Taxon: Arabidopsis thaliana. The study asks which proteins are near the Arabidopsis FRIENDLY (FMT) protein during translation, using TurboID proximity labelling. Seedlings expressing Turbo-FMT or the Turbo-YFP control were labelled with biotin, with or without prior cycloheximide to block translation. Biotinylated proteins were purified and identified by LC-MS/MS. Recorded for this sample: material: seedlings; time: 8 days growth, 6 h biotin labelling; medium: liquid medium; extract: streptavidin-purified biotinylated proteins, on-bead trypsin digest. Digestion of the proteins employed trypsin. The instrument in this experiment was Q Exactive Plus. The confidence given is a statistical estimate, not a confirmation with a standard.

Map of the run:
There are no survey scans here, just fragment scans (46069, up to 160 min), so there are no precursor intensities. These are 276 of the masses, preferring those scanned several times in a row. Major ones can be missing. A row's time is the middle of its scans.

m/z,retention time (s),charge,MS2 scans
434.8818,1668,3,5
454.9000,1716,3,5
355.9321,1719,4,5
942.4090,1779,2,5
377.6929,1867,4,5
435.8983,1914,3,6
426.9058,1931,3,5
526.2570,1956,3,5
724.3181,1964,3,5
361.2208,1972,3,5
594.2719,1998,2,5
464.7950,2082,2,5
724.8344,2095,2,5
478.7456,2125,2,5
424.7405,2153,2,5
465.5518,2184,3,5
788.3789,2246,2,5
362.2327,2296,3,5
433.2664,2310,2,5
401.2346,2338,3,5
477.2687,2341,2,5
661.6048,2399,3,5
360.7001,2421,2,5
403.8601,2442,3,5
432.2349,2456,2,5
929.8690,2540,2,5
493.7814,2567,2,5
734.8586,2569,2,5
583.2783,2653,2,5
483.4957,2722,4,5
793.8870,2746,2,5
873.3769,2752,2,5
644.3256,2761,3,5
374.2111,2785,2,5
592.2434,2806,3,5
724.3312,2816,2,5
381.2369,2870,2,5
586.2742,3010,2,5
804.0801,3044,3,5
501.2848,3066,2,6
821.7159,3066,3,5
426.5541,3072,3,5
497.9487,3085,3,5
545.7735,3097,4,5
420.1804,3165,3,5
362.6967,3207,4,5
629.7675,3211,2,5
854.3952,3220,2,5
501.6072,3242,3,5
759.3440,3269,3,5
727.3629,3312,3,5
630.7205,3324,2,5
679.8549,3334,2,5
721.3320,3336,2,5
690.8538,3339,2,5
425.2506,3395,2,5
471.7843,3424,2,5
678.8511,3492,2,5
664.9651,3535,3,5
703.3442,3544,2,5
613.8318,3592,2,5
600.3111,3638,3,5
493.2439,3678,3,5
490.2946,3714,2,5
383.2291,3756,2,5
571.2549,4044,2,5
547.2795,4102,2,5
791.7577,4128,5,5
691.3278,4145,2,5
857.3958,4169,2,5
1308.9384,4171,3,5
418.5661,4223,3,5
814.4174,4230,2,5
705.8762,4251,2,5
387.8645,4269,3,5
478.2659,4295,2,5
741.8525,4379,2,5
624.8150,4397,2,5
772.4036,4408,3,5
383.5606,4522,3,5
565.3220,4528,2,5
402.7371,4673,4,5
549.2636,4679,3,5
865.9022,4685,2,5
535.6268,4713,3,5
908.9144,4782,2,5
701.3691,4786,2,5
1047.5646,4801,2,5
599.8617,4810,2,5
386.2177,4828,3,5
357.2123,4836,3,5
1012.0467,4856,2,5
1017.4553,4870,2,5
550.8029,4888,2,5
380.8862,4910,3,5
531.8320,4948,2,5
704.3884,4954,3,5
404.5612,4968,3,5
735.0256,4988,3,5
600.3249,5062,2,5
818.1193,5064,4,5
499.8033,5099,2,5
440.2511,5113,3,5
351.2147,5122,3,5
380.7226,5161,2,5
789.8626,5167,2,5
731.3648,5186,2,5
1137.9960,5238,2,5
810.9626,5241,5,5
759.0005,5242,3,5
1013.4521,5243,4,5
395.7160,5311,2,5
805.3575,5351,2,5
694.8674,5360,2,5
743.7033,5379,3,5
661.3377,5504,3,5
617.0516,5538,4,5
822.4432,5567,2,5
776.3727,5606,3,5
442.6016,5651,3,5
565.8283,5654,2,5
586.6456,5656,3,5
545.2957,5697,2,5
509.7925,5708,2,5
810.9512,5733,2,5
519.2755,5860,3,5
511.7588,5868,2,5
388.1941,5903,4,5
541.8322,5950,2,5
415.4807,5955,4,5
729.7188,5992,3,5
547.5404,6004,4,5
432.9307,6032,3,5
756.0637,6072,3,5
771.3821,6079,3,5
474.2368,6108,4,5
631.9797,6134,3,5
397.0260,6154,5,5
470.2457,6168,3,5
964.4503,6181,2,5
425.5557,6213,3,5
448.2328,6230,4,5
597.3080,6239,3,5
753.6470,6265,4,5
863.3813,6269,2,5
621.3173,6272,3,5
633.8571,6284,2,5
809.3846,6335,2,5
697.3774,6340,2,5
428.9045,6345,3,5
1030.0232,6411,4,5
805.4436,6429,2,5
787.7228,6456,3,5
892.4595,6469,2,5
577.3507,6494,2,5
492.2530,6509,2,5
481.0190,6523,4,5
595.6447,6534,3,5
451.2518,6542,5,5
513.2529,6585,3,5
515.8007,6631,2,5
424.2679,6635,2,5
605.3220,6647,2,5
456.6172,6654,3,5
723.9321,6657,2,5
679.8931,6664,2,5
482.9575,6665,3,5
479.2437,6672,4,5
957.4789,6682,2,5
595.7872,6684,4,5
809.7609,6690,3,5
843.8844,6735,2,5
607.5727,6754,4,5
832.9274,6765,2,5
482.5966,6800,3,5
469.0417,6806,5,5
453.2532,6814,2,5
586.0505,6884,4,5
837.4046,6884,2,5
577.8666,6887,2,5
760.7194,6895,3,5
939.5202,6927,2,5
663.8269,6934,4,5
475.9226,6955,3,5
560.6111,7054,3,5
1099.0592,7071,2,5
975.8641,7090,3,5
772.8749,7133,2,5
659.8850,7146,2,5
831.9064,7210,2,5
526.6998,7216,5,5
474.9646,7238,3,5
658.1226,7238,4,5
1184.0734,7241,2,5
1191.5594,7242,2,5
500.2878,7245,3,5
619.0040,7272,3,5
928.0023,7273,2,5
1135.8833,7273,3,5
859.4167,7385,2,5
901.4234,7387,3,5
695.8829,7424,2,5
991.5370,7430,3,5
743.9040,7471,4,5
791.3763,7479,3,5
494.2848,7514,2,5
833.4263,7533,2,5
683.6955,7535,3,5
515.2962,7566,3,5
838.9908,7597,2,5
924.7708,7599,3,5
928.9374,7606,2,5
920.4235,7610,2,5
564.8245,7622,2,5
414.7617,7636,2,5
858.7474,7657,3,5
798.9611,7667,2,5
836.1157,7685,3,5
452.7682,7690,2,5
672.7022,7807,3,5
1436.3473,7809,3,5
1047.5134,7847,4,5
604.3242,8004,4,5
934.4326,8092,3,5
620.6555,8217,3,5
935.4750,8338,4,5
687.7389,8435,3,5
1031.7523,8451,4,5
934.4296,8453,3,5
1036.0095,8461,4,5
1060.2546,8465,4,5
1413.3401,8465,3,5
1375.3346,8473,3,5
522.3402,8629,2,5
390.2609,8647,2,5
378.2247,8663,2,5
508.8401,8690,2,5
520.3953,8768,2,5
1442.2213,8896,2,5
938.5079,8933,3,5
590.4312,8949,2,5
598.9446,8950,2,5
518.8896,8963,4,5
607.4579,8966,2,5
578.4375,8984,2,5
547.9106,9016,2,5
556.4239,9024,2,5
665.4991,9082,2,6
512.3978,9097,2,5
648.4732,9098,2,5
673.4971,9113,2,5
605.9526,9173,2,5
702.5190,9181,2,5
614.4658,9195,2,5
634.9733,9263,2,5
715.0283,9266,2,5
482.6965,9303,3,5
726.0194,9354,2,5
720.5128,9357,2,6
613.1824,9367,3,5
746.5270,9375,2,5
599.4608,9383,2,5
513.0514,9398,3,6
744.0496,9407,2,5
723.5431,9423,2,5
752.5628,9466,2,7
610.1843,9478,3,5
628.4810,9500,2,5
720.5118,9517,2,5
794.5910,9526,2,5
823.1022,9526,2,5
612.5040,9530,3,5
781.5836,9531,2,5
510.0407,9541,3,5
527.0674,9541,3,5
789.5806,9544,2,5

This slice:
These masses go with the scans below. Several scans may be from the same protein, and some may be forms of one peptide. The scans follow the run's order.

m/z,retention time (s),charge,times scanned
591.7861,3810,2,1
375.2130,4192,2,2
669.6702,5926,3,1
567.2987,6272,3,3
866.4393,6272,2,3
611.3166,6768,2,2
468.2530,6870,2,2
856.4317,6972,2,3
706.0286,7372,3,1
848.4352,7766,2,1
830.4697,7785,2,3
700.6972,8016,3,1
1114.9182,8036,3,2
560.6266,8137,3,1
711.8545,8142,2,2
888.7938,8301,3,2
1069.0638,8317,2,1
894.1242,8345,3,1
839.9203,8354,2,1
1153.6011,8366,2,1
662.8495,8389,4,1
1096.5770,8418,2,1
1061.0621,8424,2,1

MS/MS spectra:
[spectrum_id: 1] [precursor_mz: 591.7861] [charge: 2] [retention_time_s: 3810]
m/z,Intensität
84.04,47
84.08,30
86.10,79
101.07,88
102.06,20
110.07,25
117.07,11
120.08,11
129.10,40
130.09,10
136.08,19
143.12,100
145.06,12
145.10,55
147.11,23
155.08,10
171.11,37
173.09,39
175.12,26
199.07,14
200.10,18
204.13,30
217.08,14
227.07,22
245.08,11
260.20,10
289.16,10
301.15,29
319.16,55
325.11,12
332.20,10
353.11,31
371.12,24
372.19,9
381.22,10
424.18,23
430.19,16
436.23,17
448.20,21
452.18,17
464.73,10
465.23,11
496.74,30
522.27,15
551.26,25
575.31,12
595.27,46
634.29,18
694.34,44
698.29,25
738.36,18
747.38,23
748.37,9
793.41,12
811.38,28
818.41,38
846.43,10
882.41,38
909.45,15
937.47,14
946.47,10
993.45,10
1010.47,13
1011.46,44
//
Peptide candidates:
- TAQALM(ox)DFNR, fairly confident
Protein: Acetyl-CoA carboxylase 1 (ACC1, Q38970) (or a close relative)
Explained peaks: 84.04 -> imm(Q-NH3) | 86.10 -> imm(L/I) | 101.07 -> imm(Q) | 120.08 -> imm(F) | 145.10 -> a2 | 155.08 -> b2-H2O | 173.09 -> b2 | 175.12 -> y1 | 289.16 -> y2 | 301.15 -> b3 | 372.19 -> b4 | 436.23 -> y3 | 496.74 -> y8-H2O++ | 551.26 -> y4 | 634.29 -> y5-CH4SO | 698.29 -> y5 | 747.38 -> y6-CH4SO | 811.38 -> y6 | 818.41 -> y7-CH4SO | 882.41 -> y7 | 946.47 -> y8-CH4SO | 993.45 -> y8-NH3 | 1010.47 -> y8

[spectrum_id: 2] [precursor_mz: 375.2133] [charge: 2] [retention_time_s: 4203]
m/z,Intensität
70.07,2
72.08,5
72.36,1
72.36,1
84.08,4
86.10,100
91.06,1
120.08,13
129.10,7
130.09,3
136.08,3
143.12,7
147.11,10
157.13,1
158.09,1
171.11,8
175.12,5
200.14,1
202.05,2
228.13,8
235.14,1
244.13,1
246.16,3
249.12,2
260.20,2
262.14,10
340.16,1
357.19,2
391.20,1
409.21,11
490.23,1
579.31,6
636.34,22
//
Peptide candidates:
- LGGIFDK, confident
Protein: Acetyl-CoA carboxylase 1 (ACC1, Q38970) (or a close relative)
Explained peaks: 84.08 -> imm(K-NH3) | 86.10 -> imm(L/I) | 120.08 -> imm(F) | 129.10 -> y1-H2O | 130.09 -> y1-NH3 | 143.12 -> a2 | 147.11 -> y1 | 171.11 -> b2 | 200.14 -> a3 | 228.13 -> b3 | 244.13 -> y2-H2O | 262.14 -> y2 | 391.20 -> y3-H2O | 409.21 -> y3 | 579.31 -> y5 | 636.34 -> y6

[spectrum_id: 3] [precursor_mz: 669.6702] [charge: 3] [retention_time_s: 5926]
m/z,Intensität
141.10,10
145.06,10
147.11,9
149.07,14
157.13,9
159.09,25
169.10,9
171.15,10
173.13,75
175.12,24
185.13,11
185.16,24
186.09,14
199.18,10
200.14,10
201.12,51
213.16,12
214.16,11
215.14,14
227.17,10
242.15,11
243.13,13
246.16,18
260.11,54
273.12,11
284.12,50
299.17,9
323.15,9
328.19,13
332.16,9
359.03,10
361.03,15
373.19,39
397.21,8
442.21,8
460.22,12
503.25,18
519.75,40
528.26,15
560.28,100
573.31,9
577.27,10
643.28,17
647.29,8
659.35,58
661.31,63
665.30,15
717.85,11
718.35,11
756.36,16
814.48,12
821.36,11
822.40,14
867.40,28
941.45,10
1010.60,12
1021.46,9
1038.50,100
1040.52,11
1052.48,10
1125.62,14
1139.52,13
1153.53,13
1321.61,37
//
Peptide candidates:
- TVMQIIPADPGQLDSHER, confident
Protein: Acetyl-CoA carboxylase 1 (ACC1, Q38970)
Explained peaks: 141.10 -> int. PA-CO | 169.10 -> int. PA | 173.13 -> a2 | 175.12 -> y1 | 186.09 -> int. GQ | 199.18 -> int. II-CO | 201.12 -> b2 | 214.16 -> int. QI-CO | 227.17 -> int. II | 242.15 -> int. QI | 260.11 -> int. MQ | 284.12 -> int. PAD | 299.17 -> int. GQL | 332.16 -> b3 | 373.19 -> int. MQI | 397.21 -> int. IPAD | 442.21 -> b4-H2O | 460.22 -> b4 | 519.75 -> y9++ | 528.26 -> y4 | 573.31 -> b5 | 577.27 -> y10++ | 643.28 -> y5 | 661.31 -> y12++ | 717.85 -> y13++ | 718.35 -> y13++ M+1 | 756.36 -> y6 | 867.40 -> y7-NH3 | 941.45 -> y8 | 1021.46 -> y9-NH3 | 1038.50 -> y9 | 1153.53 -> y10 | 1321.61 -> y12

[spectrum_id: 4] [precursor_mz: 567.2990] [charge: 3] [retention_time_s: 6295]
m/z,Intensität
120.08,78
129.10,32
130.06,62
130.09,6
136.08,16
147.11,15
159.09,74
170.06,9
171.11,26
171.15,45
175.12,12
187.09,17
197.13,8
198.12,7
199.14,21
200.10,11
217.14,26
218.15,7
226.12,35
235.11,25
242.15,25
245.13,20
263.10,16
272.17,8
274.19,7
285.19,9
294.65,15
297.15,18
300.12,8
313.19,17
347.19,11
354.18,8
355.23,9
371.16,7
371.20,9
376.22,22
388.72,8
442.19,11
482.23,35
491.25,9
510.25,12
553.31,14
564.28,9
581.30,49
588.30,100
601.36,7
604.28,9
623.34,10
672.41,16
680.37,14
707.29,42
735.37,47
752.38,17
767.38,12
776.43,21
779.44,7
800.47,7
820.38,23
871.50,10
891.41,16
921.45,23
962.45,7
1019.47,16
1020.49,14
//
Peptide candidates:
- VVPQAGQVWFPDSAAK, confident
Protein: Acetyl-CoA carboxylase 1 (ACC1, Q38970) (or a close relative)
Explained peaks: 120.08 -> imm(F) | 129.10 -> y1-H2O | 130.09 -> y1-NH3 | 147.11 -> y1 | 159.09 -> imm(W) | 171.15 -> a2 | 199.14 -> b2 | 218.15 -> y2 | 294.65 -> y6++ | 297.15 -> int. PQA | 300.12 -> int. PDS | 371.16 -> int. PDSA | 376.22 -> y4 | 442.19 -> int. PDSAA | 482.23 -> int. PQAGQ | 491.25 -> y5 | 581.30 -> int. PQAGQV | 588.30 -> y6 | 680.37 -> b7 | 735.37 -> y7 | 779.44 -> b8 | 921.45 -> y8
Likely interfering peptide: FKFPQDSVELYAEK, 3+, precursor 567.62. Ions: 347.19 -> y3 | 510.25 -> y4 | 623.34 -> y5 | 752.38 -> y6

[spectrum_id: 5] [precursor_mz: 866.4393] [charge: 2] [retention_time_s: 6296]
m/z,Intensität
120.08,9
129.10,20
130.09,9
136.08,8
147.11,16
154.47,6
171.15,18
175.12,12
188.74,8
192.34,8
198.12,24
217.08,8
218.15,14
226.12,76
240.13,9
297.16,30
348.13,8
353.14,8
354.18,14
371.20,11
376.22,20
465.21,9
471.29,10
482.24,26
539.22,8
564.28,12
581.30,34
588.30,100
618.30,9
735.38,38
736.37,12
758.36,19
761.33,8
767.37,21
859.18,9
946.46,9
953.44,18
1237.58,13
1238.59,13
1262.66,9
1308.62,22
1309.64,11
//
Against scan 4, the neutral mass is about 31.99 Da heavier. Shared peaks include that scan's y1, y2, y4, y6 and y7. Shifted by that mass: scan 4's y8 to 953.44.
Peptide candidates:
- VVPQAGQVW(diox)FPDSAAK, fairly confident
Protein: Acetyl-CoA carboxylase 1 (ACC1, Q38970) (or a close relative)
Explained peaks: 120.08 -> imm(F) | 129.10 -> y1-H2O | 130.09 -> y1-NH3 | 147.11 -> y1 | 171.15 -> a2 | 198.12 -> int. PQ-CO | 218.15 -> y2 | 226.12 -> int. PQ | 297.16 -> int. PQA | 354.18 -> int. PQAG | 376.22 -> y4 | 465.21 -> int. VW(diox)F | 482.24 -> int. PQAGQ | 581.30 -> int. PQAGQV | 588.30 -> y6 | 735.38 -> y7 | 758.36 -> y14-H2O++ | 767.37 -> y14++ | 953.44 -> y8 | 1237.58 -> y11 | 1238.59 -> y11 M+1 | 1308.62 -> y12

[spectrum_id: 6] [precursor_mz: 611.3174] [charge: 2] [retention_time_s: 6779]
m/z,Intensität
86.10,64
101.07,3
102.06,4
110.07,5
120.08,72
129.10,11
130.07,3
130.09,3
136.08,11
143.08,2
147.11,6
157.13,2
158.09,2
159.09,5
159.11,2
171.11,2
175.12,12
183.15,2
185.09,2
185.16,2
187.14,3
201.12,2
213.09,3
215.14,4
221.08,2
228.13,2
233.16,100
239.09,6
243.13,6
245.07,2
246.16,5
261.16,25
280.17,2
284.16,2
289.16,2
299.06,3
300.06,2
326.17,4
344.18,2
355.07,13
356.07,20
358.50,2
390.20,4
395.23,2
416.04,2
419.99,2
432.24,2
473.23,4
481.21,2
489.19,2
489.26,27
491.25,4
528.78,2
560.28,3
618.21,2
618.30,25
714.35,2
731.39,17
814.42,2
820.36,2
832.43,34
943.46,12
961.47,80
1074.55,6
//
Peptide candidates:
- FIETLEGWAR, confident
Protein: Acetyl-CoA carboxylase 1 (ACC1, Q38970)
Explained peaks: 86.10 -> imm(L/I) | 102.06 -> imm(E) | 120.08 -> imm(F) | 158.09 -> y1-NH3 | 159.09 -> imm(W) | 175.12 -> y1 | 187.14 -> int. TL-CO | 215.14 -> int. TL | 233.16 -> a2 | 243.13 -> int. IE | 246.16 -> y2 | 261.16 -> b2 | 326.17 -> int. IET-H2O | 344.18 -> int. IET | 390.20 -> b3 | 432.24 -> y3 | 473.23 -> b4-H2O | 489.26 -> y4 | 491.25 -> b4 | 528.78 -> y9-H2O++ | 618.30 -> y5 | 714.35 -> y6-NH3 | 731.39 -> y6 | 814.42 -> y7-H2O | 832.43 -> y7 | 943.46 -> y8-H2O | 961.47 -> y8 | 1074.55 -> y9

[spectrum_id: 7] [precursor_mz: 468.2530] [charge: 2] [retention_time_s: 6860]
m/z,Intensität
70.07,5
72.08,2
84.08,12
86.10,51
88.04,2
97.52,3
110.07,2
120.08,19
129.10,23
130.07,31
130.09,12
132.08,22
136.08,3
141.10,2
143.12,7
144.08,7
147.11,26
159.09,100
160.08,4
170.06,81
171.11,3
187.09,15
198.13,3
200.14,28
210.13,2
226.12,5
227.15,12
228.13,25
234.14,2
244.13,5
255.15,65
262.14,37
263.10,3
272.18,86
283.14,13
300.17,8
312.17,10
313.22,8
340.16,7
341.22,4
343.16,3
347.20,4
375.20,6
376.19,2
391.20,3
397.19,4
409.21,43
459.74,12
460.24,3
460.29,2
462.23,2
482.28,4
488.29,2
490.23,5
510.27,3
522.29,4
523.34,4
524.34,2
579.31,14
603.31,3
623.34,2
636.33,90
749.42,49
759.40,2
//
Against scan 2, this peptide measures about 186.08 Da heavier. The peaks in common include scan 2's y1, y2, y3, y5 and y6.
Peptide candidates:
- WLGGIFDK, confident
Protein: Acetyl-CoA carboxylase 1 (ACC1, Q38970) (or a close relative)
Explained peaks: 84.08 -> imm(K-NH3) | 86.10 -> imm(L/I) | 88.04 -> imm(D) | 120.08 -> imm(F) | 129.10 -> y1-H2O | 130.09 -> y1-NH3 | 143.12 -> int. LG-CO | 147.11 -> y1 | 159.09 -> imm(W) | 171.11 -> int. LG | 228.13 -> int. LGG | 244.13 -> y2-H2O | 262.14 -> y2 | 263.10 -> int. FD | 272.18 -> a2 | 300.17 -> b2 | 341.22 -> int. LGGI | 375.20 -> int. GGIF | 376.19 -> int. IFD | 391.20 -> y3-H2O | 409.21 -> y3 | 459.74 -> precursor-NH3++ | 522.29 -> y4 | 579.31 -> y5 | 636.33 -> y6 | 749.42 -> y7

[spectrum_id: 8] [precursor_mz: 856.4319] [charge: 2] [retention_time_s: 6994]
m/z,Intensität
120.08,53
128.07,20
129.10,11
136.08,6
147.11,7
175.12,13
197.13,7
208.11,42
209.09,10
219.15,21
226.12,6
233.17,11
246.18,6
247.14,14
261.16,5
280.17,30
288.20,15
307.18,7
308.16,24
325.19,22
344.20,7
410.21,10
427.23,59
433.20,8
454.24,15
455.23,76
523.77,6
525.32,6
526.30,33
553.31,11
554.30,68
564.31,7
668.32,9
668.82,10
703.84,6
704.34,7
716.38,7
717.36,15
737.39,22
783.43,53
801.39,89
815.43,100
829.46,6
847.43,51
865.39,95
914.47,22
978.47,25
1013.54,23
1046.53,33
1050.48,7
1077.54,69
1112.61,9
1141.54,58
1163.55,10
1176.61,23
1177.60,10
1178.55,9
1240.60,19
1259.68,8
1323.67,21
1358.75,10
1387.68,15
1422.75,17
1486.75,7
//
Peptide candidates:
- QPVFVYIPM(ox)M(ox)GELR, confident
Protein: Acetyl-CoA carboxylase 1 (ACC1, Q38970) (or a close relative)
Explained peaks: 120.08 -> imm(F) | 136.08 -> imm(Y) | 175.12 -> y1 | 197.13 -> int. PV | 208.11 -> b2-H2O | 209.09 -> b2-NH3 | 219.15 -> int. VF-CO | 226.12 -> b2 | 247.14 -> int. VF | 288.20 -> y2 | 307.18 -> b3-H2O | 308.16 -> b3-NH3 | 325.19 -> b3 | 344.20 -> int. PVF | 410.21 -> int. FVY | 433.20 -> y7++ | 454.24 -> b4-H2O | 455.23 -> b4-NH3 | 553.31 -> b5-H2O | 554.30 -> b5-NH3 | 704.34 -> y6-CH4SO | 716.38 -> b6-H2O | 717.36 -> b6-NH3 | 801.39 -> y7-CH4SO | 829.46 -> b7-H2O | 847.43 -> precursor-H2O++ | 865.39 -> y7 | 914.47 -> y8-CH4SO | 978.47 -> y8 | 1077.54 -> y9-CH4SO | 1141.54 -> y9 | 1176.61 -> y10-CH4SO | 1240.60 -> y10 | 1323.67 -> y11-CH4SO | 1387.68 -> y11 | 1422.75 -> y12-CH4SO | 1486.75 -> y12

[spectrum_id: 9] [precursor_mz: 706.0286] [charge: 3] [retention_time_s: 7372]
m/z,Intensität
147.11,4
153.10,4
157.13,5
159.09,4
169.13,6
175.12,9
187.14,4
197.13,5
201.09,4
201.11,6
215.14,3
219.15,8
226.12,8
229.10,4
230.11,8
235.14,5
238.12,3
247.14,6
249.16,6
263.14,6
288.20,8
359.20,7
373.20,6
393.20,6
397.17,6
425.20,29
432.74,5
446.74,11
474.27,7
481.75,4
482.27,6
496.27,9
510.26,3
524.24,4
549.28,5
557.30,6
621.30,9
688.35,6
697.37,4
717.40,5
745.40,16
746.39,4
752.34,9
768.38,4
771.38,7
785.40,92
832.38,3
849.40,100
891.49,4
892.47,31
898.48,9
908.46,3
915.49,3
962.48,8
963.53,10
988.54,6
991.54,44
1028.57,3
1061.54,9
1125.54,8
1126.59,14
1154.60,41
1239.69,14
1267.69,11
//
Peptide candidates:
- TYRQPVFVYIPMM(ox)GELR, fairly confident
Protein: Acetyl-CoA carboxylase 1 (ACC1, Q38970) (or a close relative)
Explained peaks: 169.13 -> int. PV-CO | 175.12 -> y1 | 197.13 -> int. PV | 201.11 -> int. PM-CO | 219.15 -> int. VF-CO | 226.12 -> int. QP | 229.10 -> int. PM | 235.14 -> int. VY-CO | 247.14 -> int. VF | 263.14 -> int. VY | 288.20 -> y2 | 373.20 -> b6++ | 393.20 -> y7-CH4SO++ | 425.20 -> y7++ | 446.74 -> b7++ | 474.27 -> y4 | 481.75 -> y8++ | 496.27 -> b8++ | 549.28 -> b4 | 557.30 -> y5-CH4SO | 621.30 -> y5 | 688.35 -> y6-CH4SO | 717.40 -> a6 | 745.40 -> b6 | 752.34 -> y6 | 785.40 -> y7-CH4SO | 832.38 -> y7-NH3 | 849.40 -> y7 | 892.47 -> b7 | 898.48 -> y8-CH4SO | 962.48 -> y8 | 991.54 -> b8 | 1061.54 -> y9-CH4SO | 1125.54 -> y9 | 1154.60 -> b9

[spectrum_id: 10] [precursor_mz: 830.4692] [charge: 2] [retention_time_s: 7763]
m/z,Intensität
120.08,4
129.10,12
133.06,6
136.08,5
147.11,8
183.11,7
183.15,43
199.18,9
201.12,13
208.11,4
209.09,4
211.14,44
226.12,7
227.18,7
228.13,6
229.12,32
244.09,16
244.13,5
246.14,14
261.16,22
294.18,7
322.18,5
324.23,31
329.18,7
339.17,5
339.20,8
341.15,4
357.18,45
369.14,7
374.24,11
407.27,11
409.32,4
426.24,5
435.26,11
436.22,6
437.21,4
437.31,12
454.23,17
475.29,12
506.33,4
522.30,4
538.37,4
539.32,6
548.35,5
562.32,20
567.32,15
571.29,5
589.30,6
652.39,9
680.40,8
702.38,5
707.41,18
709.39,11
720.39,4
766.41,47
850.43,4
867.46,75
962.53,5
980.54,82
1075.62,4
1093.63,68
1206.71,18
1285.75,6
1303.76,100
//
Peptide candidates:
- LDQPIILTGFSTLNK, confident
Protein: Acetyl-CoA carboxylase 1 (ACC1, Q38970) (or a close relative)
Explained peaks: 120.08 -> imm(F) | 129.10 -> y1-H2O | 147.11 -> y1 | 183.15 -> int. PI-CO | 199.18 -> int. II-CO | 201.12 -> a2 | 211.14 -> int. PI | 226.12 -> int. QP | 227.18 -> int. II | 228.13 -> int. LN | 229.12 -> b2 | 244.09 -> int. DQ | 244.13 -> y2-NH3 | 261.16 -> y2 | 324.23 -> int. PII | 329.18 -> a3 | 339.17 -> b3-H2O | 339.20 -> int. QPI | 341.15 -> int. DQP | 357.18 -> b3 | 374.24 -> y3 | 426.24 -> a4 | 436.22 -> b4-H2O | 437.21 -> b4-NH3 | 437.31 -> int. PIIL | 454.23 -> b4 | 475.29 -> y4 | 539.32 -> a5 | 562.32 -> y5 | 567.32 -> b5 | 652.39 -> y12++ | 680.40 -> b6 | 707.41 -> y13-H2O++ | 709.39 -> y6 | 766.41 -> y7 | 850.43 -> y8-NH3 | 867.46 -> y8 | 962.53 -> y9-H2O | 980.54 -> y9 | 1075.62 -> y10-H2O | 1093.63 -> y10 | 1206.71 -> y11 | 1285.75 -> y12-H2O | 1303.76 -> y12

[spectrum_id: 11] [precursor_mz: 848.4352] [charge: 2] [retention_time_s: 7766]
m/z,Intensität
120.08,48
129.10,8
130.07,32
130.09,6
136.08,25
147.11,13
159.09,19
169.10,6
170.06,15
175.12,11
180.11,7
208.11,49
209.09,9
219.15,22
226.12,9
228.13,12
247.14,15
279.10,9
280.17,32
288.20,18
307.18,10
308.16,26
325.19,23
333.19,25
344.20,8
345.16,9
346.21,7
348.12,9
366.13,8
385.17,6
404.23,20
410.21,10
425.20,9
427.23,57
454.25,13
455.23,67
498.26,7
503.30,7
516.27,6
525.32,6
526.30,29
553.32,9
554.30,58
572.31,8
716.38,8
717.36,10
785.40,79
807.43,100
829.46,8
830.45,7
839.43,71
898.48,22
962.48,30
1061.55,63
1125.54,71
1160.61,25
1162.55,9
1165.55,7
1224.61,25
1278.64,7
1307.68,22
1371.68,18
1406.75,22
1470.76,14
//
Compared with scan 8, this peptide measures about 15.99 Da lighter. The peaks in common include that scan's b2, b3, y1 and y2. Shifted by that mass, divided by the ion's charge: scan 8's y7++ to 425.20, y8 to 962.48, y9 to 1125.54, y10 to 1224.61, y11 to 1371.68.
Peptide candidates:
- QPVFVYIPM(ox)MGELR, tentative
- QPVFVYIPMM(ox)GELR, tentative
The fragments leave the site open.
Protein: Acetyl-CoA carboxylase 1 (ACC1, Q38970) (or a close relative)
Explained peaks (best match): 120.08 -> imm(F) | 136.08 -> imm(Y) | 175.12 -> y1 | 208.11 -> b2-H2O | 209.09 -> b2-NH3 | 219.15 -> int. VF-CO | 226.12 -> b2 | 247.14 -> int. VF | 288.20 -> y2 | 307.18 -> b3-H2O | 308.16 -> b3-NH3 | 325.19 -> b3 | 344.20 -> int. PVF | 346.21 -> int. VFV | 410.21 -> int. FVY | 425.20 -> y7++ | 454.25 -> b4-H2O | 455.23 -> b4-NH3 | 553.32 -> b5-H2O | 554.30 -> b5-NH3 | 716.38 -> b6-H2O | 717.36 -> b6-NH3 | 785.40 -> y7-CH4SO | 829.46 -> b7-H2O | 830.45 -> b7-NH3 | 839.43 -> precursor-H2O++ | 898.48 -> y8-CH4SO | 962.48 -> y8 | 1061.55 -> y9-CH4SO | 1125.54 -> y9 | 1160.61 -> y10-CH4SO | 1224.61 -> y10 | 1307.68 -> y11-CH4SO | 1371.68 -> y11 | 1406.75 -> y12-CH4SO | 1470.76 -> y12

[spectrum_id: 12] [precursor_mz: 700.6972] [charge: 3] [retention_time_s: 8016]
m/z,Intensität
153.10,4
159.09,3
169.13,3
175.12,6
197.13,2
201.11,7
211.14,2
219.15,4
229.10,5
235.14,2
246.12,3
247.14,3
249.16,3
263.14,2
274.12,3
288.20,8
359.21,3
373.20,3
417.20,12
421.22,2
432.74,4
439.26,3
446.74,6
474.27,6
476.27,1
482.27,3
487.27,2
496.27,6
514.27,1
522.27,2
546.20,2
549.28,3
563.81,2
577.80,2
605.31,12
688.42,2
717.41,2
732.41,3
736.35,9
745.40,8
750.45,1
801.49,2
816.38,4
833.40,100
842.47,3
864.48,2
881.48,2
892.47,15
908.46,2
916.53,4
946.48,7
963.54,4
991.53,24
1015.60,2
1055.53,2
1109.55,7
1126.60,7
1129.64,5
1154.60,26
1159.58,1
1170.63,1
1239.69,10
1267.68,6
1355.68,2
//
Compared with scan 9, the neutral mass is about 15.99 Da lighter. The peaks in common include scan 9's b7, b7++, b8, b8++, b9, y1, y2 and y4. Moved by the same mass, divided by the ion's charge: that scan's y5 to 605.31, y6 to 736.35, y7 to 833.40, y7++ to 417.20, y8 to 946.48.
Peptide candidates:
- TYRQPVFVYIPMMGELR, confident
Protein: Acetyl-CoA carboxylase 1 (ACC1, Q38970) (or a close relative)
Explained peaks: 169.13 -> int. PV-CO | 175.12 -> y1 | 197.13 -> int. PV | 201.11 -> int. PM-CO | 211.14 -> int. IP | 219.15 -> int. VF-CO | 229.10 -> int. PM | 235.14 -> int. VY-CO | 247.14 -> int. VF | 263.14 -> int. VY | 288.20 -> y2 | 373.20 -> b6++ | 417.20 -> y7++ | 421.22 -> b3 | 446.74 -> b7++ | 474.27 -> y4 | 487.27 -> b8-H2O++ | 496.27 -> b8++ | 546.20 -> int. PMMGE | 549.28 -> b4 | 577.80 -> b9++ | 605.31 -> y5 | 717.41 -> a6 | 736.35 -> y6 | 745.40 -> b6 | 816.38 -> y7-NH3 | 833.40 -> y7 | 892.47 -> b7 | 946.48 -> y8 | 963.54 -> a8 | 991.53 -> b8 | 1109.55 -> y9 | 1126.60 -> a9 | 1154.60 -> b9 | 1239.69 -> a10 | 1267.68 -> b10 | 1355.68 -> y11

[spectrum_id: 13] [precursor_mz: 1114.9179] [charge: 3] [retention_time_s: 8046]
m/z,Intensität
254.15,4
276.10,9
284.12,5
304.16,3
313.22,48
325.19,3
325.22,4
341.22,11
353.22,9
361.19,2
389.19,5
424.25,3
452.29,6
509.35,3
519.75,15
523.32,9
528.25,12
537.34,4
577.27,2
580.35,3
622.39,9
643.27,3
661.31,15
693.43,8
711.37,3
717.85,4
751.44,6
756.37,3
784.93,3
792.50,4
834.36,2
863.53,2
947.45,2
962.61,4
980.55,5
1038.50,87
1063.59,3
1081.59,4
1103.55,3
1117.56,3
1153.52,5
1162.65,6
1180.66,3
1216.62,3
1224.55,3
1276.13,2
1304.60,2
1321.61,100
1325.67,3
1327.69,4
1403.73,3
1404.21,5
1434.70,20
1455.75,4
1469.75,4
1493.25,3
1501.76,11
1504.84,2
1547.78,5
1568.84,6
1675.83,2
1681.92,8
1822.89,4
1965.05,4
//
Compared with scan 3, the neutral mass is about 1335.74 Da heavier. Recurring here: scan 3's y6, y9, y9++, y10, y10++, y12, y12++ and y13++.
Peptide candidates:
- LGGIPVGVVAVETQTVM(ox)QIIPADPGQLDSHER, confident
Protein: Acetyl-CoA carboxylase 1 (ACC1, Q38970)
Explained peaks: 254.15 -> int. PVG | 276.10 -> int. M(ox)Q | 284.12 -> int. PAD | 304.16 -> y2 | 313.22 -> a4 | 325.19 -> int. GGIP | 341.22 -> b4 | 353.22 -> int. PVGV | 389.19 -> int. M(ox)QI | 452.29 -> int. QIIP | 509.35 -> a6 | 519.75 -> y9++ | 523.32 -> int. PVGVVA | 528.25 -> y4 | 537.34 -> b6 | 577.27 -> y10++ | 643.27 -> y5 | 661.31 -> y12++ | 693.43 -> b8 | 717.85 -> y13++ | 756.37 -> y6 | 792.50 -> b9 | 863.53 -> b10 | 962.61 -> b11 | 1038.50 -> y9 | 1117.56 -> y20-H2O++ | 1153.52 -> y10 | 1224.55 -> y11 | 1276.13 -> y23++ | 1304.60 -> y12-NH3 | 1321.61 -> y12 | 1325.67 -> y24++ | 1434.70 -> y13 | 1493.25 -> y28-NH3++ | 1501.76 -> y28++ | 1547.78 -> y14 | 1675.83 -> y15 | 1822.89 -> y16

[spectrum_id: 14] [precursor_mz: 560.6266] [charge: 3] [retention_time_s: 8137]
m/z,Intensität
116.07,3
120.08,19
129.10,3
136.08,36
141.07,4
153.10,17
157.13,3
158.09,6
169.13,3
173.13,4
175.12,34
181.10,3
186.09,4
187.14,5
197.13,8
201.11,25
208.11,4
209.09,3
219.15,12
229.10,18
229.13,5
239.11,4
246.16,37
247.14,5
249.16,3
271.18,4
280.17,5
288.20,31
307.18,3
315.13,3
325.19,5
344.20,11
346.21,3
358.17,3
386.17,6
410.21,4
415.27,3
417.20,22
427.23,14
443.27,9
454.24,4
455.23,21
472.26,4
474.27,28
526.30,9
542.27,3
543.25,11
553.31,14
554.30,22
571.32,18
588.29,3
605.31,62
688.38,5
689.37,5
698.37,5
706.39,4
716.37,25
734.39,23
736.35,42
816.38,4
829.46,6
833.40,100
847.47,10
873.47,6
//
Compared with scan 8, this peptide measures about 31.99 Da lighter. The peaks in common include that scan's b3, y1 and y2. Moved by the same mass, divided by the ion's charge: scan 8's y7 to 833.40, y7++ to 417.20.
Peptide candidates:
- QPVFVYIPMMGELR, confident
Protein: Acetyl-CoA carboxylase 1 (ACC1, Q38970) (or a close relative)
Explained peaks: 120.08 -> imm(F) | 136.08 -> imm(Y) | 158.09 -> y1-NH3 | 169.13 -> int. PV-CO | 175.12 -> y1 | 197.13 -> int. PV | 201.11 -> int. PM-CO | 208.11 -> b2-H2O | 209.09 -> b2-NH3 | 219.15 -> int. VF-CO | 229.10 -> int. PM | 247.14 -> int. VF | 271.18 -> y2-NH3 | 288.20 -> y2 | 307.18 -> b3-H2O | 325.19 -> b3 | 344.20 -> int. PVF | 346.21 -> int. VFV | 410.21 -> int. FVY | 417.20 -> y7++ | 443.27 -> int. PVFV | 454.24 -> b4-H2O | 455.23 -> b4-NH3 | 472.26 -> b4 | 474.27 -> y4 | 553.31 -> b5-H2O | 554.30 -> b5-NH3 | 571.32 -> b5 | 588.29 -> y5-NH3 | 605.31 -> y5 | 706.39 -> a6 | 716.37 -> b6-H2O | 734.39 -> b6 | 736.35 -> y6 | 816.38 -> y7-NH3 | 829.46 -> b7-H2O | 833.40 -> y7 | 847.47 -> b7

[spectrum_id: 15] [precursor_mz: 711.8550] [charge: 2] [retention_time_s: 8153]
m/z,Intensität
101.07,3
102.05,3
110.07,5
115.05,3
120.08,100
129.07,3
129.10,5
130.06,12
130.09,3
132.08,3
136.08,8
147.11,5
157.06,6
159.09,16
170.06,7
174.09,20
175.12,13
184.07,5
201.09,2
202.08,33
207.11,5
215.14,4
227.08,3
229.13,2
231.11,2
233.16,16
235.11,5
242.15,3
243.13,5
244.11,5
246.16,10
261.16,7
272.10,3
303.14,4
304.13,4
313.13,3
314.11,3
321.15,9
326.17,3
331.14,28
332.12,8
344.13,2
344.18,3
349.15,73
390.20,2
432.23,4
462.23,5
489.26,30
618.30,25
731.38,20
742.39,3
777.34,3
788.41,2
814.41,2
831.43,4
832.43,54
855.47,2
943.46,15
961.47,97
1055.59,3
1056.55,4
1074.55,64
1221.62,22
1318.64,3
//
Compared with scan 6, this peptide measures about 201.08 Da heavier. The peaks in common include scan 6's y2, y3, y4, y5, y6, y7, y8 and y9. Shifted by that mass: scan 6's b2 to 462.23 (b4 here).
Peptide candidates:
- NSFIETLEGWAR, confident
Protein: Acetyl-CoA carboxylase 1 (ACC1, Q38970)
Explained peaks: 102.05 -> imm(E) | 120.08 -> imm(F) | 159.09 -> imm(W) | 174.09 -> a2 | 175.12 -> y1 | 184.07 -> b2-H2O | 202.08 -> b2 | 207.11 -> int. SF-CO | 215.14 -> int. TL | 229.13 -> y2-NH3 | 233.16 -> int. FI-CO | 235.11 -> int. SF | 243.13 -> int. IE | 244.11 -> int. GW | 246.16 -> y2 | 261.16 -> int. FI | 321.15 -> a3 | 326.17 -> int. IET-H2O | 331.14 -> b3-H2O | 332.12 -> b3-NH3 | 344.18 -> int. IET | 349.15 -> b3 | 390.20 -> int. FIE | 432.23 -> y3 | 462.23 -> b4 | 489.26 -> y4 | 618.30 -> y5 | 731.38 -> y6 | 814.41 -> y7-H2O | 832.43 -> y7 | 943.46 -> y8-H2O | 961.47 -> y8 | 1056.55 -> y9-H2O | 1074.55 -> y9 | 1221.62 -> y10

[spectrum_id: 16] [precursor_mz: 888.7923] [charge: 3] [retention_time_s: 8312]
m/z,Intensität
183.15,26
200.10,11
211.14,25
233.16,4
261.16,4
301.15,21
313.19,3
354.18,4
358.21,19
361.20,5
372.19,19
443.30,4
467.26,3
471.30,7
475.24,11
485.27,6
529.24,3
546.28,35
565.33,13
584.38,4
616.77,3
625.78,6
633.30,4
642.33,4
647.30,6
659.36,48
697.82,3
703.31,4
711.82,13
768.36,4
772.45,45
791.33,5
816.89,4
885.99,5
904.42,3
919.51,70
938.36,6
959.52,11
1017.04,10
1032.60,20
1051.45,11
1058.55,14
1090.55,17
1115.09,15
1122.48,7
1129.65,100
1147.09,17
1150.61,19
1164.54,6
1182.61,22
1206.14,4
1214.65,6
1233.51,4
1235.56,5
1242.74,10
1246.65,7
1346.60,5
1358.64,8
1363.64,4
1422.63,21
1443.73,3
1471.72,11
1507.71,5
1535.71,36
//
Peptide candidates:
- TAQALM(ox)DFNREELPLFILANWR, confident
Protein: Acetyl-CoA carboxylase 1 (ACC1, Q38970)
Explained peaks: 183.15 -> int. LP-CO | 200.10 -> int. AQ | 211.14 -> int. LP | 233.16 -> int. LF-CO | 261.16 -> int. LF | 301.15 -> b3 | 313.19 -> int. QAL | 354.18 -> b4-H2O | 358.21 -> int. PLF | 361.20 -> y2 | 372.19 -> b4 | 467.26 -> b5-H2O | 471.30 -> int. LPLF | 475.24 -> y3 | 485.27 -> b5 | 529.24 -> int. NREE | 546.28 -> y4 | 565.33 -> y9++ | 584.38 -> int. PLFIL | 647.30 -> b11++ | 659.36 -> y5 | 703.31 -> b12-NH3++ | 711.82 -> b12++ | 768.36 -> b13++ | 772.45 -> y6 | 816.89 -> b14++ | 885.99 -> y14++ | 919.51 -> y7 | 959.52 -> y15++ | 1017.04 -> y16++ | 1032.60 -> y8 | 1058.55 -> y17-CH4SO++ | 1090.55 -> y17++ | 1115.09 -> y18-CH4SO++ | 1129.65 -> y9 | 1147.09 -> y18++ | 1150.61 -> y19-CH4SO++ | 1164.54 -> b10 | 1182.61 -> y19++ | 1242.74 -> y10 | 1246.65 -> y20++ | 1358.64 -> b12-CH4SO | 1422.63 -> b12 | 1471.72 -> b13-CH4SO | 1507.71 -> a13 | 1535.71 -> b13

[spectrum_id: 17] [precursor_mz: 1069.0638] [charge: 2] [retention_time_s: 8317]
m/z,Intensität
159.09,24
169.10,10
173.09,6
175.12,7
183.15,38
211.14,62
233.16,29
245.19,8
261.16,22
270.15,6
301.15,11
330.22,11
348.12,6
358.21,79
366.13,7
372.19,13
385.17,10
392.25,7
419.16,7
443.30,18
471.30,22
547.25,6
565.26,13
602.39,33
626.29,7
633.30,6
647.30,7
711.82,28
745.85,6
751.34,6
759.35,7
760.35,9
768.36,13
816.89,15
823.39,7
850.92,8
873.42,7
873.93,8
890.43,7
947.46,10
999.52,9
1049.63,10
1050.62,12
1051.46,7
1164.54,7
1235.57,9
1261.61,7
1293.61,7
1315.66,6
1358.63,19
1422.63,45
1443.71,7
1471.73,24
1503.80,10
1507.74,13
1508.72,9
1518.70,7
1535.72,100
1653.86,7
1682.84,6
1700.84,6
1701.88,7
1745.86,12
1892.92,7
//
Against scan 16, the neutral mass is about 527.24 Da lighter. Recurring here: scan 16's b4, b10, b11++, b12, b12++, b13, b13++ and b14++.
Peptide candidates:
- TAQALM(ox)DFNREELPLFIL, fairly confident
Protein: Acetyl-CoA carboxylase 1 (ACC1, Q38970)
Explained peaks: 173.09 -> b2 | 245.19 -> y2 | 301.15 -> b3 | 358.21 -> int. PLF | 372.19 -> b4 | 392.25 -> y3 | 471.30 -> int. LPLF | 602.39 -> y5 | 647.30 -> b11++ | 711.82 -> b12++ | 759.35 -> b13-H2O++ | 768.36 -> b13++ | 816.89 -> b14++ | 873.42 -> b15++ | 873.93 -> b15++ M+1 | 1164.54 -> b10 | 1358.63 -> b12-CH4SO | 1422.63 -> b12 | 1518.70 -> b13-NH3 | 1535.72 -> b13 | 1745.86 -> b15 | 1892.92 -> b16

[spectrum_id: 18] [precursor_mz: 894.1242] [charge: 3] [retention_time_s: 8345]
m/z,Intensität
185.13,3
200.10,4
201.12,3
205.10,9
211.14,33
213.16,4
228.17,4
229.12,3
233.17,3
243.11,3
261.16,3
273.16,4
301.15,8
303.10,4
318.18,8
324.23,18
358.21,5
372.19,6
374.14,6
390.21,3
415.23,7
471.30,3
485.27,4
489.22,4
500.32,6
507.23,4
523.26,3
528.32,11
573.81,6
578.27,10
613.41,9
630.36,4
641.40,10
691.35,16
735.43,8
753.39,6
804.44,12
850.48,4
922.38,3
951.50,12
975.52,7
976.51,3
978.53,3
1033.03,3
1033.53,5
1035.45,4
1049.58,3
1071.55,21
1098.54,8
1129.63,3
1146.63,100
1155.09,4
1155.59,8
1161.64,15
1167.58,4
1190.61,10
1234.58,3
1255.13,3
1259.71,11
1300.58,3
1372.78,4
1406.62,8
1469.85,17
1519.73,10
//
Against scan 16, this peptide measures about 16.00 Da heavier. Shared peaks include that scan's b3, b4 and b5. Shifted by that mass, divided by the ion's charge: that scan's y17++ to 1098.54, y18++ to 1155.09, y19++ to 1190.61.
Peptide candidates:
- TAQALMDFNREELPLFILANW(diox)R, fairly confident
Protein: Acetyl-CoA carboxylase 1 (ACC1, Q38970)
Explained peaks: 273.16 -> a3 | 301.15 -> b3 | 324.23 -> int. LPL | 358.21 -> int. PLF | 372.19 -> b4 | 471.30 -> int. LPLF | 485.27 -> b5 | 489.22 -> y3-H2O | 507.23 -> y3 | 578.27 -> y4 | 691.35 -> y5 | 804.44 -> y6 | 951.50 -> y7 | 975.52 -> y15++ | 1033.03 -> y16++ | 1033.53 -> y16++ M+1 | 1098.54 -> y17++ | 1155.09 -> y18++ | 1155.59 -> y18++ M+1 | 1161.64 -> y9 | 1190.61 -> y19++ | 1406.62 -> b12 | 1519.73 -> b13

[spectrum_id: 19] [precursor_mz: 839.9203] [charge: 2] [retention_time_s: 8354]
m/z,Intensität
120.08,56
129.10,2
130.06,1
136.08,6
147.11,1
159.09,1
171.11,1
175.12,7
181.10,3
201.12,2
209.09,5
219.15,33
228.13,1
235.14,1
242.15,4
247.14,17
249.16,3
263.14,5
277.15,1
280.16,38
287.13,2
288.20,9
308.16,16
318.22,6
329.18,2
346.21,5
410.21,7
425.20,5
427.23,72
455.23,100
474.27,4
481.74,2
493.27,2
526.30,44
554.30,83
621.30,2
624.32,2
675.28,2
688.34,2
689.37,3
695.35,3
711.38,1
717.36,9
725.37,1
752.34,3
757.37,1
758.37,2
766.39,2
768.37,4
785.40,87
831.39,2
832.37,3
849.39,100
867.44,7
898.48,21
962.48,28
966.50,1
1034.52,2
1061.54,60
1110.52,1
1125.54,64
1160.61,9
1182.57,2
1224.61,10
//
Against scan 14, this peptide measures about 1.03 Da lighter. The peaks in common include that scan's y1, y2 and y4.
Peptide candidates:
- (pyro)-QPVFVYIPMM(ox)GELR, fairly confident
Protein: Acetyl-CoA carboxylase 1 (ACC1, Q38970) (or a close relative)
Explained peaks: 120.08 -> imm(F) | 136.08 -> imm(Y) | 175.12 -> y1 | 181.10 -> a2 | 209.09 -> b2 | 219.15 -> int. VF-CO | 235.14 -> int. VY-CO | 247.14 -> int. VF | 249.16 -> int. YI-CO | 263.14 -> int. VY | 277.15 -> int. YI | 280.16 -> a3 | 288.20 -> y2 | 308.16 -> b3 | 346.21 -> int. VFV | 410.21 -> int. FVY | 425.20 -> y7++ | 427.23 -> a4 | 455.23 -> b4 | 474.27 -> y4 | 481.74 -> y8++ | 526.30 -> a5 | 554.30 -> b5 | 621.30 -> y5 | 675.28 -> int. PMM(ox)GEL | 688.34 -> y6-CH4SO | 689.37 -> a6 | 717.36 -> b6 | 752.34 -> y6 | 785.40 -> y7-CH4SO | 831.39 -> y7-H2O | 832.37 -> y7-NH3 | 849.39 -> y7 | 898.48 -> y8-CH4SO | 962.48 -> y8 | 1061.54 -> y9-CH4SO | 1125.54 -> y9 | 1160.61 -> y10-CH4SO | 1224.61 -> y10

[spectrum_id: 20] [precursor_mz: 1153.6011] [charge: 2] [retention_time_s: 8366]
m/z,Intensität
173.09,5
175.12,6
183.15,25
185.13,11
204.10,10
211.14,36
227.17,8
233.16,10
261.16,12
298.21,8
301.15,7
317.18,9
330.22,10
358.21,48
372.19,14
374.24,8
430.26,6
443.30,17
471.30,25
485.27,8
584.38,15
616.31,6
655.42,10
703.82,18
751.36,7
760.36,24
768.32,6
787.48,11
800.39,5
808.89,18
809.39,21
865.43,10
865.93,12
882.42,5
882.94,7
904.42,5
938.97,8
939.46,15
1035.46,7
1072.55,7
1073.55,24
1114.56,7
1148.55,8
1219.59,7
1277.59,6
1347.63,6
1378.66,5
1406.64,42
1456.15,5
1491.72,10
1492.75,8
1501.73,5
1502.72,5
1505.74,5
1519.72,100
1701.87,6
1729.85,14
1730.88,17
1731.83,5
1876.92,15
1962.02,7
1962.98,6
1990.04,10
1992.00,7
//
Relative to scan 17, the neutral mass is about 169.07 Da heavier. The peaks in common include that scan's b2, b3 and b4.
Peptide candidates:
- TAQALMDFNREELPLFILAN, confident
Protein: Acetyl-CoA carboxylase 1 (ACC1, Q38970)
Explained peaks: 173.09 -> b2 | 183.15 -> int. LP-CO | 185.13 -> int. AL | 204.10 -> y2 | 211.14 -> int. LP | 227.17 -> int. IL | 233.16 -> int. LF-CO | 261.16 -> int. LF | 298.21 -> int. ILA | 301.15 -> b3 | 317.18 -> y3 | 358.21 -> int. PLF | 372.19 -> b4 | 374.24 -> int. LFI | 430.26 -> y4 | 471.30 -> int. LPLF | 485.27 -> b5 | 584.38 -> int. PLFIL | 616.31 -> b6 | 655.42 -> int. PLFILA | 703.82 -> b12++ | 751.36 -> b13-H2O++ | 760.36 -> b13++ | 787.48 -> y7 | 808.89 -> b14++ | 809.39 -> b14++ M+1 | 865.43 -> b15++ | 865.93 -> b15++ M+1 | 938.97 -> b16++ | 1148.55 -> b10 | 1277.59 -> b11 | 1406.64 -> b12 | 1491.72 -> a13 | 1519.72 -> b13 | 1701.87 -> a15 | 1729.85 -> b15 | 1876.92 -> b16

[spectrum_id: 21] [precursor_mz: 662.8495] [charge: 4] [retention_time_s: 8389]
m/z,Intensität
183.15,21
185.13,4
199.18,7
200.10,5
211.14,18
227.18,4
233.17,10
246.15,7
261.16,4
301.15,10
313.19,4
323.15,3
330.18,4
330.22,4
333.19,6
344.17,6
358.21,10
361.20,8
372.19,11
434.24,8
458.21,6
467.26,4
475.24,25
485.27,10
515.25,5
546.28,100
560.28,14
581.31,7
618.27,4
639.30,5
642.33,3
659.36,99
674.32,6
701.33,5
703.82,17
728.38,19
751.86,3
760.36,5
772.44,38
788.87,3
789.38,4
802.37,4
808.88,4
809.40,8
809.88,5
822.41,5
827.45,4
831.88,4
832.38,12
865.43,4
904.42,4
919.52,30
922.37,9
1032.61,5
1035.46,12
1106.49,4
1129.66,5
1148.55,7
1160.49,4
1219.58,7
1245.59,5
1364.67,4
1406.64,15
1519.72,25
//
Against scan 16, this peptide measures about 15.99 Da lighter. Shared peaks include scan 16's b5, y2, y3, y4, y5, y6, y7 and y9. Moved by the same mass, divided by the ion's charge: scan 16's b10 to 1148.55, b11++ to 639.30, b12 to 1406.64, b12++ to 703.82, b13 to 1519.72.
Peptide candidates:
- TAQALMDFNREELPLFILANWR, confident
Protein: Acetyl-CoA carboxylase 1 (ACC1, Q38970)
Explained peaks: 183.15 -> int. LP-CO | 185.13 -> int. AL | 199.18 -> int. IL-CO | 200.10 -> int. AQ | 211.14 -> int. LP | 227.18 -> int. IL | 233.17 -> int. LF-CO | 261.16 -> int. LF | 301.15 -> b3 | 313.19 -> int. QAL | 330.18 -> y5++ | 344.17 -> y2-NH3 | 358.21 -> int. PLF | 361.20 -> y2 | 372.19 -> b4 | 458.21 -> y3-NH3 | 467.26 -> b5-H2O | 475.24 -> y3 | 485.27 -> b5 | 546.28 -> y4 | 639.30 -> b11++ | 642.33 -> y5-NH3 | 659.36 -> y5 | 703.82 -> b12++ | 751.86 -> b13-NH3++ | 760.36 -> b13++ | 772.44 -> y6 | 808.88 -> b14++ | 865.43 -> b15++ | 919.52 -> y7 | 1129.66 -> y9 | 1148.55 -> b10 | 1406.64 -> b12 | 1519.72 -> b13

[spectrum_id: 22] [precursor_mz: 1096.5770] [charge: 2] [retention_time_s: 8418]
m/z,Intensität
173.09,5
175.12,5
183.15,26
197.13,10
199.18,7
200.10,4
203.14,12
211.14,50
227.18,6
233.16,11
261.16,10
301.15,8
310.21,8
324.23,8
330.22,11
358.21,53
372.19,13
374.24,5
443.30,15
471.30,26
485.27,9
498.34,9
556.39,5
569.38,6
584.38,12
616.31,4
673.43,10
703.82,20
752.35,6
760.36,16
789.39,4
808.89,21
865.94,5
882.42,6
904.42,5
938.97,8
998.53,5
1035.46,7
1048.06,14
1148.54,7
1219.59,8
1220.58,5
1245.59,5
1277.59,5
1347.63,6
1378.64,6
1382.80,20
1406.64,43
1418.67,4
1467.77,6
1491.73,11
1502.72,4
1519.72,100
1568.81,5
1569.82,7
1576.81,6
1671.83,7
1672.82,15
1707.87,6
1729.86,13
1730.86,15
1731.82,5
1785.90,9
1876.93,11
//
Compared with scan 20, this peptide measures about 114.05 Da lighter. Shared peaks include that scan's b12, b12++, b13, b13++, b14++, b15, b16 and b16++. Shifted by that mass: that scan's y3 to 203.14 (y2 here), y7 to 673.43 (y6 here).
Peptide candidates:
- TAQALMDFNREELPLFILA, confident
Protein: Acetyl-CoA carboxylase 1 (ACC1, Q38970)
Explained peaks: 173.09 -> b2 | 183.15 -> int. LP-CO | 199.18 -> int. IL-CO | 200.10 -> int. AQ | 203.14 -> y2 | 211.14 -> int. LP | 227.18 -> int. IL | 233.16 -> int. LF-CO | 261.16 -> int. LF | 301.15 -> b3 | 324.23 -> int. LPL | 358.21 -> int. PLF | 372.19 -> b4 | 374.24 -> int. LFI | 471.30 -> int. LPLF | 485.27 -> b5 | 584.38 -> int. PLFIL | 616.31 -> b6 | 673.43 -> y6 | 703.82 -> b12++ | 760.36 -> b13++ | 808.89 -> b14++ | 938.97 -> b16++ | 1148.54 -> b10 | 1277.59 -> b11 | 1378.64 -> a12 | 1406.64 -> b12 | 1491.73 -> a13 | 1519.72 -> b13 | 1707.87 -> y14 | 1729.86 -> b15 | 1730.86 -> b15 M+1 | 1876.93 -> b16

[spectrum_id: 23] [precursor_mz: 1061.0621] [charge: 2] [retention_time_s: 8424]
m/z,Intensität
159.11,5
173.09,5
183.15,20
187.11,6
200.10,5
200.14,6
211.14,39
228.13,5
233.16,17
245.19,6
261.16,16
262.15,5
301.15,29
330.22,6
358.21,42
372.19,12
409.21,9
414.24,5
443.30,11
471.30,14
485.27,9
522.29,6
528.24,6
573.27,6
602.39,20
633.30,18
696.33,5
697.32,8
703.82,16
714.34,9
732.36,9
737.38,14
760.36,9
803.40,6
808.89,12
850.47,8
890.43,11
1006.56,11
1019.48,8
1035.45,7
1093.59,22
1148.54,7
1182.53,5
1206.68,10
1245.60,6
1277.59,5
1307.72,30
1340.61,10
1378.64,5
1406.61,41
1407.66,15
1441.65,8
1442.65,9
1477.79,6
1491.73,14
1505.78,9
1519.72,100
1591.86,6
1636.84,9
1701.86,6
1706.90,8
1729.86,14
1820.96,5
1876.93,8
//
Relative to scan 17, this peptide measures about 16.00 Da lighter. The peaks in common include that scan's b2, b3, b4, y2 and y5. Moved by the same mass, divided by the ion's charge: scan 17's b10 to 1148.54, b12++ to 703.82, b13 to 1519.72, b13++ to 760.36, b14++ to 808.89.
Peptide candidates:
- TAQALMDFNREELPLFIL, fairly confident
Protein: Acetyl-CoA carboxylase 1 (ACC1, Q38970)
Explained peaks: 173.09 -> b2 | 245.19 -> y2 | 301.15 -> b3 | 358.21 -> int. PLF | 372.19 -> b4 | 471.30 -> int. LPLF | 485.27 -> b5 | 602.39 -> y5 | 703.82 -> b12++ | 760.36 -> b13++ | 808.89 -> b14++ | 1148.54 -> b10 | 1277.59 -> b11 | 1491.73 -> a13 | 1519.72 -> b13 | 1636.84 -> y13 | 1701.86 -> a15 | 1729.86 -> b15 | 1820.96 -> y15 | 1876.93 -> b16

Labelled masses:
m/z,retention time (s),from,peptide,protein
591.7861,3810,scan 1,TAQALM(ox)DFNR,ACC1 (or a close relative)
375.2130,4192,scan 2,LGGIFDK,ACC1 (or a close relative)
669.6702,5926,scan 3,TVMQIIPADPGQLDSHER,ACC1
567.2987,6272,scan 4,VVPQAGQVWFPDSAAK,ACC1 (or a close relative)
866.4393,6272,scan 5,VVPQAGQVW(diox)FPDSAAK,ACC1 (or a close relative)
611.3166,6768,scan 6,FIETLEGWAR,ACC1
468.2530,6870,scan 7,WLGGIFDK,ACC1 (or a close relative)
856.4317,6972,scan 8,QPVFVYIPM(ox)M(ox)GELR,ACC1 (or a close relative)
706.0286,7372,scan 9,TYRQPVFVYIPMM(ox)GELR,ACC1 (or a close relative)
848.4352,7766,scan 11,QPVFVYIPM(ox)MGELR (site uncertain),ACC1 (or a close relative)
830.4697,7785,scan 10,LDQPIILTGFSTLNK,ACC1 (or a close relative)
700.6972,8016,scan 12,TYRQPVFVYIPMMGELR,ACC1 (or a close relative)
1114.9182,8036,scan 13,LGGIPVGVVAVETQTVM(ox)QIIPADPGQLDSHER,ACC1
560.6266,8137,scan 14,QPVFVYIPMMGELR,ACC1 (or a close relative)
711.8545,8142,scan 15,NSFIETLEGWAR,ACC1
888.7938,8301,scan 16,TAQALM(ox)DFNREELPLFILANWR,ACC1
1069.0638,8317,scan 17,TAQALM(ox)DFNREELPLFIL,ACC1
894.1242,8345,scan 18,TAQALMDFNREELPLFILANW(diox)R,ACC1
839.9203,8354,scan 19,(pyro)-QPVFVYIPMM(ox)GELR,ACC1 (or a close relative)
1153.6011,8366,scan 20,TAQALMDFNREELPLFILAN,ACC1
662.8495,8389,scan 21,TAQALMDFNREELPLFILANWR,ACC1
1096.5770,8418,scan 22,TAQALMDFNREELPLFILA,ACC1
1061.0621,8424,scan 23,TAQALMDFNREELPLFIL,ACC1

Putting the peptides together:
- Scans 1, 2, 3, 4, 5, 6, 7, 8, 9, 10, 11, 12, 13, 14, 15, 16, 17, 18, 19, 20, 21, 22 and 23: 15 peptides of Acetyl-CoA carboxylase 1 (ACC1, Q38970). These scans cover residues 1759-1773, 1864-1883, 1892-1961 and 1987-2003 of its 2254 residues. 7 of the peptides could also come from a close relative.